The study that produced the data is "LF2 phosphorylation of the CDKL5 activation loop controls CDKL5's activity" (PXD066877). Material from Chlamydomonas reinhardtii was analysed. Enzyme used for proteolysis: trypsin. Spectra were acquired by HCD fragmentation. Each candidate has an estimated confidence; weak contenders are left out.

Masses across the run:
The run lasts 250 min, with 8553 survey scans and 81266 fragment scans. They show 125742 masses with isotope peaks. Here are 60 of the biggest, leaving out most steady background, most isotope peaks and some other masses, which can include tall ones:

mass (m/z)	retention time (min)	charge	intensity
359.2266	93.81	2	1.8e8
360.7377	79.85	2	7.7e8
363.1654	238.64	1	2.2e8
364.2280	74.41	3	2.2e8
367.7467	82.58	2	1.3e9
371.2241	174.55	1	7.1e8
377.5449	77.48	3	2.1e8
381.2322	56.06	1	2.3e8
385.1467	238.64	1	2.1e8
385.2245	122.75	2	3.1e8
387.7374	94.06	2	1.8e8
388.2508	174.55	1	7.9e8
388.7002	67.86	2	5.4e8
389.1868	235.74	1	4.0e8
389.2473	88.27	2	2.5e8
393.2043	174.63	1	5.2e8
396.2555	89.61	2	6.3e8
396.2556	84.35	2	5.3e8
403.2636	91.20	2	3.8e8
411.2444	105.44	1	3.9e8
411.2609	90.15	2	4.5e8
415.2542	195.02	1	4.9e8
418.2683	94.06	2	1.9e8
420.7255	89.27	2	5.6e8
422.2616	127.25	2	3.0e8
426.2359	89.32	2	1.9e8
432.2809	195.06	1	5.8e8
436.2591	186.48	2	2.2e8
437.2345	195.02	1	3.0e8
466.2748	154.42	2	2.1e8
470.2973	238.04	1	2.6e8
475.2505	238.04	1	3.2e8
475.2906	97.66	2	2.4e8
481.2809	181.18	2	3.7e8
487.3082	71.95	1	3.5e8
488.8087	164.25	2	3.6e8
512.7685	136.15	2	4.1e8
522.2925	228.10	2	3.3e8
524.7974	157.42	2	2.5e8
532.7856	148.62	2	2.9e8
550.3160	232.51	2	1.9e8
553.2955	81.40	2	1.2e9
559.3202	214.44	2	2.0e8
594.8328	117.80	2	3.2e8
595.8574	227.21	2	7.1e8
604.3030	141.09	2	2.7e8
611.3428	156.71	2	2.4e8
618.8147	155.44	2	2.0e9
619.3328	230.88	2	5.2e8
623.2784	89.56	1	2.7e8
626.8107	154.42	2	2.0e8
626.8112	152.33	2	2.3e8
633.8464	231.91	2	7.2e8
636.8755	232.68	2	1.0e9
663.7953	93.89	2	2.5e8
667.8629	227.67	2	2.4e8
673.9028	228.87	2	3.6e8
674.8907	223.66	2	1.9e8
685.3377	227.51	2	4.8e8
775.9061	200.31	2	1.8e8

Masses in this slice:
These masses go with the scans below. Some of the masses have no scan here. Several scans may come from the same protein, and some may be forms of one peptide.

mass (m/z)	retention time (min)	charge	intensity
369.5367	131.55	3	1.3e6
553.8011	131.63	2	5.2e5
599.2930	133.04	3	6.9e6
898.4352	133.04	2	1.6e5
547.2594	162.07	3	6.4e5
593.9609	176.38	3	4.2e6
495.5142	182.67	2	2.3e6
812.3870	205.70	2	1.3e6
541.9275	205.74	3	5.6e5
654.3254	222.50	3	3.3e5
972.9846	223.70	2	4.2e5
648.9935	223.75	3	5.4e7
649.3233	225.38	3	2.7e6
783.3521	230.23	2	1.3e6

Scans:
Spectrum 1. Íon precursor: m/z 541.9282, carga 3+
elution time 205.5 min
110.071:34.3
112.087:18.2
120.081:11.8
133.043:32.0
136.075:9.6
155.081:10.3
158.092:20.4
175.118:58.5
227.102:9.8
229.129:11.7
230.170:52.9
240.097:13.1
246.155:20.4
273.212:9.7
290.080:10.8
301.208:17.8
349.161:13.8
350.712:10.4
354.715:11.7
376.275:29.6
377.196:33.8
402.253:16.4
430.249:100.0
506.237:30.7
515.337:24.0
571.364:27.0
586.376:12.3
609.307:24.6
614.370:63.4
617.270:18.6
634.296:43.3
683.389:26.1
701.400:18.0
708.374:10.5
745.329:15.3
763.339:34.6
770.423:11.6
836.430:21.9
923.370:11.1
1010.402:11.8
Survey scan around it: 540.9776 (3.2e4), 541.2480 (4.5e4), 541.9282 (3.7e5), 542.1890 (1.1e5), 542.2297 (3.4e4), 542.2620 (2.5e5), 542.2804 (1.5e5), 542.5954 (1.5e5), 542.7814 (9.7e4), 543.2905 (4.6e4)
Rank 1: [TMT6plex]-AELASC[Carbamidomethyl]EQEMAR
Probability correct: 0.99
From: Cilia- and flagella-associated protein 70 (CFAP70, A8ITV9)
Interpreted peaks: 430.25 is b2, 614.37 is b4, 175.12 is y1, 230.17 is tag ion, 634.30 is y5, 763.34 is y6, 377.20 is y3, 133.04 is imm(C(cam)), 506.24 is y4, 683.39 is b5-H2O, 515.34 is a3, 246.16 is y2, 158.09 is y1-NH3, 617.27 is y5-NH3, 112.09 is imm(R-NH3), 701.40 is b5, 301.21 is b1, 402.25 is a2, 745.33 is y6-H2O, 586.38 is a4, 1010.40 is y8, 229.13 is y2-NH3, 923.37 is y7, 290.08 is int(C[Carbamidomethyl]E), 273.21 is a1

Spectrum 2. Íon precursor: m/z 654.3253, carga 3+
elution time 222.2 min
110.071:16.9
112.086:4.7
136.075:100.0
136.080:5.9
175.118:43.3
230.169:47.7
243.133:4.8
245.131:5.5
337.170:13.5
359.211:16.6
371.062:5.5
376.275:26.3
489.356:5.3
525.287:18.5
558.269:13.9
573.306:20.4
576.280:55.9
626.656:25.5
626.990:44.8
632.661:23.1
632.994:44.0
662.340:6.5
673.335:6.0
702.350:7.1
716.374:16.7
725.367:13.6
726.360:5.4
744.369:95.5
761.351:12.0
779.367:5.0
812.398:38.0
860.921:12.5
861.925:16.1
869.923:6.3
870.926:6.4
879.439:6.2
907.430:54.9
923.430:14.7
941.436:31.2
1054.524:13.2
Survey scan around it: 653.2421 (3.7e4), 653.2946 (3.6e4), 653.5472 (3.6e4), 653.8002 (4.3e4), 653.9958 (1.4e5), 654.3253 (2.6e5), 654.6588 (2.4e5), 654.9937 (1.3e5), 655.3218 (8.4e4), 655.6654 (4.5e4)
Rank 1: no peptide assigned

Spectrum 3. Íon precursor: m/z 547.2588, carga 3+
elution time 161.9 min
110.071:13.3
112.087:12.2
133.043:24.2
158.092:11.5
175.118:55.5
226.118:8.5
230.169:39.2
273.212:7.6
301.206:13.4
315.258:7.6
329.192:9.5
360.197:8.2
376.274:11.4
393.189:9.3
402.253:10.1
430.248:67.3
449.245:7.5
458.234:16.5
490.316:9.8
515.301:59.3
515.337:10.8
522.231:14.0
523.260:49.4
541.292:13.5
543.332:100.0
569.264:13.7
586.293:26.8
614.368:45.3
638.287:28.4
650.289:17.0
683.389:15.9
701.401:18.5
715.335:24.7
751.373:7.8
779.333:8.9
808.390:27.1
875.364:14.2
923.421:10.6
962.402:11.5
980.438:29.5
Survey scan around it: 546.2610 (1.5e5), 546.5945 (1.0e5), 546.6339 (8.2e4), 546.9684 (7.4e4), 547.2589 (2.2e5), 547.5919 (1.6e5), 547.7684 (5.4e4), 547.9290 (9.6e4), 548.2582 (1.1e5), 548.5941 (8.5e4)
Compared with scan 1, the neutral mass is about 15.99 Da heavier. The peaks in common include that scan's b1, b2, b4, b5 and y1. Moved by the same mass: that scan's y3 to 393.19, y4 to 522.23, y5 to 650.29, y6 to 779.33.
Rank 1: [TMT6plex]-AELASC[Carbamidomethyl]EQEM[Oxidation]AR
Probability correct: 0.99
From: Cilia- and flagella-associated protein 70 (CFAP70, A8ITV9)
Interpreted peaks: 543.33 is b3, 430.25 is b2, 175.12 is y1, 614.37 is b4, 230.17 is tag ion, 586.29 is y5-CH4SO, 715.34 is y6-CH4SO, 133.04 is imm(C(cam)), 701.40 is b5, 650.29 is y5, 458.23 is y4-CH4SO, 683.39 is b5-H2O, 875.36 is y7-CH4SO, 522.23 is y4, 301.21 is b1, 112.09 is imm(R-NH3), 962.40 is y8-CH4SO, 158.09 is y1-NH3, 515.34 is a3, 402.25 is a2, 329.19 is y3-CH4SO, 393.19 is y3, 779.33 is y6, 273.21 is a1

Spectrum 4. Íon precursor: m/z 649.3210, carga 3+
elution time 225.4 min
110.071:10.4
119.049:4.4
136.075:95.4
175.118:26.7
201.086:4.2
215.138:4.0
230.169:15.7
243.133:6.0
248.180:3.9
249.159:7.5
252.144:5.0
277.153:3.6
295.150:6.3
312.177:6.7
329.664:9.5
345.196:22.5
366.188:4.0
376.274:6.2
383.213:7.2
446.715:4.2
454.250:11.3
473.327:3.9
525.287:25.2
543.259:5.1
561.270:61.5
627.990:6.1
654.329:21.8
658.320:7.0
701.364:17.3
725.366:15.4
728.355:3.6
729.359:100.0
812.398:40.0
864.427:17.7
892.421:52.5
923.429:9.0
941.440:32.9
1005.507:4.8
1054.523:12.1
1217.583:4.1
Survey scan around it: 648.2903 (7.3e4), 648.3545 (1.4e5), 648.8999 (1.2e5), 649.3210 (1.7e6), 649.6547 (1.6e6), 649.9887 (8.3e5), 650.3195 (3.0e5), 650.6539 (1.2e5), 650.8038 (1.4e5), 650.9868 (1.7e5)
Rank 1: [TMT6plex]-N[Deamidated]TDPAYLESAEAAAHR
Probability correct: 0.99
From: Cilia- and flagella-associated protein 70 (CFAP70, A8ITV9)
Interpreted peaks: 729.36 is b5, 136.08 is imm(Y), 561.27 is b3, 892.42 is b6, 812.40 is y8, 941.44 is y9, 175.12 is y1, 525.29 is y5, 345.20 is b1, 654.33 is y6, 864.43 is a6, 701.36 is a5, 230.17 is tag ion, 725.37 is y7, 1054.52 is y10, 454.25 is y4, 110.07 is imm(H), 923.43 is y9-H2O, 249.16 is int(YL-CO), 383.21 is y3, 658.32 is b4, 312.18 is y2, 295.15 is y2-NH3, 243.13 is int(LE), 543.26 is b3-H2O, 1005.51 is b7, 201.09 is int(AE), 1217.58 is y11, 366.19 is y3-NH3, 215.14 is int(LE-CO), 277.15 is int(YL)

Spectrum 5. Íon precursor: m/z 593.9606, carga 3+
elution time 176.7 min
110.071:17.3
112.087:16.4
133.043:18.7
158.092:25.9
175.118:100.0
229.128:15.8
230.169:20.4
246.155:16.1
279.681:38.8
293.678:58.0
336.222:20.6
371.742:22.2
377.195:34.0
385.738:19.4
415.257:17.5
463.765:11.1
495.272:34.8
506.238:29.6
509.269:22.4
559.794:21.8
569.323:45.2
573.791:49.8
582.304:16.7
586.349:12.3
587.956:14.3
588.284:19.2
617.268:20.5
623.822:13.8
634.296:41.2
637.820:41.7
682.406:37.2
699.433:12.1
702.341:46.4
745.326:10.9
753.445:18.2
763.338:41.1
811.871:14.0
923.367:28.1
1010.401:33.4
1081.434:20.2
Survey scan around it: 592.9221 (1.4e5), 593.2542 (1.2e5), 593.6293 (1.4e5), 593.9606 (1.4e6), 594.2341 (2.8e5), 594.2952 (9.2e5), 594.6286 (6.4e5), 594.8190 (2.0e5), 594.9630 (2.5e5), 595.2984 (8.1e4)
Relative to scan 1, the neutral mass is about 156.10 Da heavier. Recurring here: scan 1's y1, y2, y3, y4, y5, y6, y7 and y8. Shifted by that mass: that scan's b2 to 586.35 (b3 here).
Rank 1: [TMT6plex]-RAELASC[Carbamidomethyl]EQEMAR
Probability correct: 0.99
From: Cilia- and flagella-associated protein 70 (CFAP70, A8ITV9)
Interpreted peaks: 175.12 is y1, 293.68 is b3(2+), 573.79 is b8(2+), 702.34 is b10(2+), 569.32 is b3-NH3, 637.82 is b9(2+), 634.30 is y5, 763.34 is y6, 682.41 is b4-NH3, 377.20 is y3, 1010.40 is y8, 506.24 is y4, 923.37 is y7, 158.09 is y1-NH3, 509.27 is b7(2+), 617.27 is y5-NH3, 230.17 is tag ion, 1081.43 is y9, 385.74 is b5(2+), 588.28 is prec-NH3(3+), 133.04 is imm(C(cam)), 753.45 is b5-NH3, 112.09 is imm(R-NH3), 246.16 is y2, 229.13 is y2-NH3, 587.96 is prec-H2O(3+), 586.35 is b3, 699.43 is b4, 745.33 is y6-H2O

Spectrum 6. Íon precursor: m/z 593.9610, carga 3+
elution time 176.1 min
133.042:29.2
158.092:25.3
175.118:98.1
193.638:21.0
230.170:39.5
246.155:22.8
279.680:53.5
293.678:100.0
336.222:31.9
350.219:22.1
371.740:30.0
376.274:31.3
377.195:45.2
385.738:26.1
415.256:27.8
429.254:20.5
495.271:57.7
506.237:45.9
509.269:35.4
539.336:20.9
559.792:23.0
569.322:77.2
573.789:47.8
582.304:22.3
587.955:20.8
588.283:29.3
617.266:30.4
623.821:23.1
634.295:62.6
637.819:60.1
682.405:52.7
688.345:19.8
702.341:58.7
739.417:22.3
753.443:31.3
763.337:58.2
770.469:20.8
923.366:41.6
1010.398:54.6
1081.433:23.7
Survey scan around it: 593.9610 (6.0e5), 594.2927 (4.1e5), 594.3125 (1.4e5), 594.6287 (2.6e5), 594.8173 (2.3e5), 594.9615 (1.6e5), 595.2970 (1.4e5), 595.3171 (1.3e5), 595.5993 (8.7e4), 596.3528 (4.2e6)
Same precursor as scan 5. Shared peaks include that scan's y2, y3, y4, y5, y6, y7, y8 and y9.
Rank 1: [TMT6plex]-RAELASC[Carbamidomethyl]EQEMAR
Probability correct: 0.99
From: Cilia- and flagella-associated protein 70 (CFAP70, A8ITV9)
Interpreted peaks: 293.68 is b3(2+), 175.12 is y1, 569.32 is b3-NH3, 634.30 is y5, 637.82 is b9(2+), 702.34 is b10(2+), 763.34 is y6, 1010.40 is y8, 682.41 is b4-NH3, 573.79 is b8(2+), 506.24 is y4, 377.20 is y3, 923.37 is y7, 230.17 is tag ion, 509.27 is b7(2+), 753.44 is b5-NH3, 617.27 is y5-NH3, 588.28 is prec-NH3(3+), 133.04 is imm(C(cam)), 385.74 is b5(2+), 158.09 is y1-NH3, 1081.43 is y9, 246.16 is y2, 350.22 is b4(2+), 193.64 is b1(2+), 770.47 is b5, 587.96 is prec-H2O(3+), 429.25 is b6(2+)

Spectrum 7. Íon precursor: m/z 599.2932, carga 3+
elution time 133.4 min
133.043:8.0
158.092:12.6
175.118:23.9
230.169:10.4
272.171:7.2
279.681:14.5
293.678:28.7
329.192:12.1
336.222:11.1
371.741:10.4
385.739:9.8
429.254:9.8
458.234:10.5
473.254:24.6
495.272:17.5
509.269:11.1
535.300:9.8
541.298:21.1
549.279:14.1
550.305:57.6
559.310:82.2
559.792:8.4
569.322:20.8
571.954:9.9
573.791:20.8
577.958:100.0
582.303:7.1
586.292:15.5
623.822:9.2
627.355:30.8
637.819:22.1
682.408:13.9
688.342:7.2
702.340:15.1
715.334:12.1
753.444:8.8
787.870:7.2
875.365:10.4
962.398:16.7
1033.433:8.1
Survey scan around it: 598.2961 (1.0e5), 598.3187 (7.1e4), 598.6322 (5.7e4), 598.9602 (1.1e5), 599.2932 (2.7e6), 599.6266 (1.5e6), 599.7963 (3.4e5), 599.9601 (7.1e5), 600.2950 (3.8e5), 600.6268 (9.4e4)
Compared with scan 6, this peptide measures about 16.00 Da heavier. Recurring here: that scan's b3(2+), b5(2+), b6(2+), b7(2+), b8(2+), b9(2+), b10(2+) and y1.
Rank 1: [TMT6plex]-RAELASC[Carbamidomethyl]EQEM[Oxidation]AR
Probability correct: 0.99
From: Cilia- and flagella-associated protein 70 (CFAP70, A8ITV9)
Interpreted peaks: 577.96 is prec-CH4SO(3+), 293.68 is b3(2+), 175.12 is y1, 637.82 is b9(2+), 569.32 is b3-NH3, 573.79 is b8(2+), 962.40 is y8-CH4SO, 586.29 is y5-CH4SO, 702.34 is b10(2+), 682.41 is b4-NH3, 158.09 is y1-NH3, 715.33 is y6-CH4SO, 329.19 is y3-CH4SO, 509.27 is b7(2+), 458.23 is y4-CH4SO, 875.37 is y7-CH4SO, 230.17 is tag ion, 385.74 is b5(2+), 429.25 is b6(2+), 753.44 is b5-NH3, 1033.43 is y9-CH4SO, 133.04 is imm(C(cam))

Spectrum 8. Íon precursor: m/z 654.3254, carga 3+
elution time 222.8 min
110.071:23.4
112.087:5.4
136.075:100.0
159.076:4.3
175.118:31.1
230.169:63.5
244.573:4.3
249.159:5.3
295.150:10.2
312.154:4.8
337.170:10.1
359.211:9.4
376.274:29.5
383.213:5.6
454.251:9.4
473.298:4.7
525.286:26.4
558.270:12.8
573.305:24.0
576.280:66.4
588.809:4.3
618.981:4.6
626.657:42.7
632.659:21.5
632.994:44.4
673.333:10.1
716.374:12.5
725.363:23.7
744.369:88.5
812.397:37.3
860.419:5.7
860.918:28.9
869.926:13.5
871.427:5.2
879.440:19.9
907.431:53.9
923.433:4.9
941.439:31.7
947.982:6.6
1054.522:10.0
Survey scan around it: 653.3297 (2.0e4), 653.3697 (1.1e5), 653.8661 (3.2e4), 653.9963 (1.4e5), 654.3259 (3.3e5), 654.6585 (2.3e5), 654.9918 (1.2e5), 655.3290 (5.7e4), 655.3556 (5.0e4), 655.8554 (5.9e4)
Rank 1: unassigned

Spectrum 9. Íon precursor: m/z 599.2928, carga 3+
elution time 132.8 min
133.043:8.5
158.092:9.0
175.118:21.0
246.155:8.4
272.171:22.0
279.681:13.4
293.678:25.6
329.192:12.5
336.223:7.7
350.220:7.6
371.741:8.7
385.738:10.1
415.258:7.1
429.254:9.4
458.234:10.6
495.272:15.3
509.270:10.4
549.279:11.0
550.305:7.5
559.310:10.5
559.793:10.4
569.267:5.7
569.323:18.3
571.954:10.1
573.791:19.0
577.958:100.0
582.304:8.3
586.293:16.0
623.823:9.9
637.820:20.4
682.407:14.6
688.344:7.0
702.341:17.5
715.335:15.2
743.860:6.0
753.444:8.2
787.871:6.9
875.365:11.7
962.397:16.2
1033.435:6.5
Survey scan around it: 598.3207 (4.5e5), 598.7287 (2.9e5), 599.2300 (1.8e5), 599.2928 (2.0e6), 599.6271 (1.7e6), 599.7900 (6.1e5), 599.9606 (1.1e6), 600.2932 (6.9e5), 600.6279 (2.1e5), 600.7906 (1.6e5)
Same precursor as scan 7. Recurring here: that scan's b3(2+), b5(2+), b6(2+), b7(2+), b8(2+), b9(2+), b10(2+) and y1.
Rank 1: [TMT6plex]-RAELASC[Carbamidomethyl]EQEM[Oxidation]AR
Probability correct: 0.99
From: Cilia- and flagella-associated protein 70 (CFAP70, A8ITV9)
Interpreted peaks: 577.96 is prec-CH4SO(3+), 293.68 is b3(2+), 175.12 is y1, 637.82 is b9(2+), 573.79 is b8(2+), 569.32 is b3-NH3, 702.34 is b10(2+), 962.40 is y8-CH4SO, 586.29 is y5-CH4SO, 715.34 is y6-CH4SO, 682.41 is b4-NH3, 329.19 is y3-CH4SO, 875.37 is y7-CH4SO, 458.23 is y4-CH4SO, 509.27 is b7(2+), 385.74 is b5(2+), 429.25 is b6(2+), 158.09 is y1-NH3, 133.04 is imm(C(cam)), 246.16 is y2, 753.44 is b5-NH3, 350.22 is b4(2+), 1033.44 is y9-CH4SO

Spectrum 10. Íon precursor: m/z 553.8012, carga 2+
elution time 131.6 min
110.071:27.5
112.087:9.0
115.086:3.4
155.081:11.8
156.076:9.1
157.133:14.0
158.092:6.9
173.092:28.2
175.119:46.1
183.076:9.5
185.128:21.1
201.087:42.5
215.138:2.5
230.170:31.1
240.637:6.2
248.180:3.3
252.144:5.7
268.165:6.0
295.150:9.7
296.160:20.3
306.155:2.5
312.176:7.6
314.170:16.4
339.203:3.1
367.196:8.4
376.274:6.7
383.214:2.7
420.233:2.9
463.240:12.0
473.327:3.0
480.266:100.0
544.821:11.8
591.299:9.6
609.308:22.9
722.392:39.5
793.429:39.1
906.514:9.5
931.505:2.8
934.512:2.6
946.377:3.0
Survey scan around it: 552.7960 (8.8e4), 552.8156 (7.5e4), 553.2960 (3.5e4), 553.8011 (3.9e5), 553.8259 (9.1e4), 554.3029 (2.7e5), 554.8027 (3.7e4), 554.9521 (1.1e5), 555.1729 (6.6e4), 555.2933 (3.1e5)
Rank 1: EALALEPAHR
Probability correct: 0.99
From: Cilia- and flagella-associated protein 70 (CFAP70, A8ITV9)
Interpreted peaks: 480.27 is y4, 175.12 is y1, 201.09 is b2, 722.39 is y6, 793.43 is y7, 173.09 is a2, 110.07 is imm(H), 609.31 is y5, 185.13 is int(AL), 296.16 is b3-H2O, 314.17 is b3, 157.13 is int(AL-CO), 463.24 is y4-NH3, 295.15 is y2-NH3, 591.30 is y5-H2O, 183.08 is b2-H2O, 906.51 is y8, 112.09 is imm(R-NH3), 367.20 is b4-H2O, 312.18 is y2, 158.09 is y1-NH3, 383.21 is y3, 306.16 is int(PAH)

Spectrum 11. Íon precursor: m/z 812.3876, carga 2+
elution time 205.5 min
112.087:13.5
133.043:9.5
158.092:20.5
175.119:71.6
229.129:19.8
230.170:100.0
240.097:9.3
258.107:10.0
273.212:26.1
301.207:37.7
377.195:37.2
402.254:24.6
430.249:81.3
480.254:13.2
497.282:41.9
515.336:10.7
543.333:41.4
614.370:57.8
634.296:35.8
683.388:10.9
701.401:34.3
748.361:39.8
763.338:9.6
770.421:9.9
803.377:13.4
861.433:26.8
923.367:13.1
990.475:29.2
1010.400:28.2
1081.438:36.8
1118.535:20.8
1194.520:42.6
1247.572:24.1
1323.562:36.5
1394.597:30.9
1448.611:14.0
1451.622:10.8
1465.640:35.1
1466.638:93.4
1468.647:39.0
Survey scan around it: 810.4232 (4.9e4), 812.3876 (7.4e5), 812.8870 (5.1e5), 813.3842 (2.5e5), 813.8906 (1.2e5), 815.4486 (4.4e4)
Same neutral mass as scan 1, in a different charge state and at about the same time. Shared peaks include that scan's b4, b5, y1, y3, y5, y6, y7 and y8.
Rank 1: [TMT6plex]-AELASC[Carbamidomethyl]EQEMAR
Probability correct: 0.99
From: Cilia- and flagella-associated protein 70 (CFAP70, A8ITV9)
Interpreted peaks: 230.17 is tag ion, 430.25 is b2, 175.12 is y1, 614.37 is b4, 1194.52 is y10, 543.33 is b3, 301.21 is b1, 377.20 is y3, 1081.44 is y9, 1323.56 is y11, 634.30 is y5, 701.40 is b5, 990.48 is b7, 1010.40 is y8, 861.43 is b6, 273.21 is a1, 402.25 is a2, 1247.57 is b9, 1118.54 is b8, 158.09 is y1-NH3, 229.13 is y2-NH3, 112.09 is imm(R-NH3), 803.38 is prec-H2O(2+), 923.37 is y7, 683.39 is b5-H2O, 515.34 is a3, 258.11 is int(EQ), 763.34 is y6, 133.04 is imm(C(cam)), 240.10 is int(EQ-H2O)

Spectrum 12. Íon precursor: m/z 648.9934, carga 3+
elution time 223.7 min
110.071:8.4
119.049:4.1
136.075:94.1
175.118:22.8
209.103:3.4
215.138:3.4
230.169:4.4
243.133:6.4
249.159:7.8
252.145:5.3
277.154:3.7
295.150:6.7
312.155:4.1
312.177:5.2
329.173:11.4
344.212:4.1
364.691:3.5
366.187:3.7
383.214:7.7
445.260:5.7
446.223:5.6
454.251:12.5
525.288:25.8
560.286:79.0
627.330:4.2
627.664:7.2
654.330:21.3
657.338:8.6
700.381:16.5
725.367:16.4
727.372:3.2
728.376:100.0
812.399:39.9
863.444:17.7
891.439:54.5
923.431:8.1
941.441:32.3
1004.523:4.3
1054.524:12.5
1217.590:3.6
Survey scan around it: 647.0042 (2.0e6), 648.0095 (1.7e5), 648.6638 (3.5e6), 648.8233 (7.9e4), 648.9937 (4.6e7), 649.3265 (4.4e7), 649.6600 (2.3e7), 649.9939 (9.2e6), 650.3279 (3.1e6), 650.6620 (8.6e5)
Against scan 4, this peptide measures about 0.98 Da lighter. Recurring here: scan 4's y4, y5, y6, y7, y8, y9, y10 and y11. Moved by the same mass: that scan's b1 to 344.21, b3 to 560.29, b4 to 657.34, b5 to 728.38, b6 to 891.44.
Rank 1: [TMT6plex]-NTDPAYLESAEAAAHR
Probability correct: 0.99
From: Cilia- and flagella-associated protein 70 (CFAP70, A8ITV9)
Interpreted peaks: 728.38 is b5, 136.08 is imm(Y), 560.29 is b3, 891.44 is b6, 812.40 is y8, 941.44 is y9, 525.29 is y5, 175.12 is y1, 654.33 is y6, 863.44 is a6, 700.38 is a5, 725.37 is y7, 454.25 is y4, 1054.52 is y10, 657.34 is b4, 110.07 is imm(H), 923.43 is y9-H2O, 249.16 is int(YL-CO), 383.21 is y3, 295.15 is y2-NH3, 243.13 is int(LE), 445.26 is b2, 312.18 is y2, 230.17 is tag ion, 1004.52 is b7, 344.21 is b1, 366.19 is y3-NH3, 277.15 is int(YL), 1217.59 is y11, 215.14 is int(LE-CO), 209.10 is int(AH)

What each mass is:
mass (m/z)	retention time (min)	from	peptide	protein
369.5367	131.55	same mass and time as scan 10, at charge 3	EALALEPAHR	CFAP70
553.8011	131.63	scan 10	EALALEPAHR	CFAP70
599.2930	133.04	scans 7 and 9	[TMT6plex]-RAELASC[Carbamidomethyl]EQEM[Oxidation]AR	CFAP70
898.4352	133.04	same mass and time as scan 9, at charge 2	[TMT6plex]-RAELASC[Carbamidomethyl]EQEM[Oxidation]AR	CFAP70
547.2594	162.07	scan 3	[TMT6plex]-AELASC[Carbamidomethyl]EQEM[Oxidation]AR	CFAP70
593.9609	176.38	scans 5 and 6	[TMT6plex]-RAELASC[Carbamidomethyl]EQEMAR	CFAP70
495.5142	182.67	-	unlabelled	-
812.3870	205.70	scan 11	[TMT6plex]-AELASC[Carbamidomethyl]EQEMAR	CFAP70
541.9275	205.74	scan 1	[TMT6plex]-AELASC[Carbamidomethyl]EQEMAR	CFAP70
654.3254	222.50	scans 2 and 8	unlabelled	-
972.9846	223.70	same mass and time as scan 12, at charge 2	[TMT6plex]-NTDPAYLESAEAAAHR	CFAP70
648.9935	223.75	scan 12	[TMT6plex]-NTDPAYLESAEAAAHR	CFAP70
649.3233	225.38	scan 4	[TMT6plex]-N[Deamidated]TDPAYLESAEAAAHR	CFAP70
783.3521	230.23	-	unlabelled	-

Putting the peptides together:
- Scans 1, 3, 4, 5, 6, 7, 9, 10, 11 and 12: 4 peptides of Cilia- and flagella-associated protein 70 (CFAP70, A8ITV9). These scans cover residues 610-619, 635-650 and 678-690 of its 1104 residues.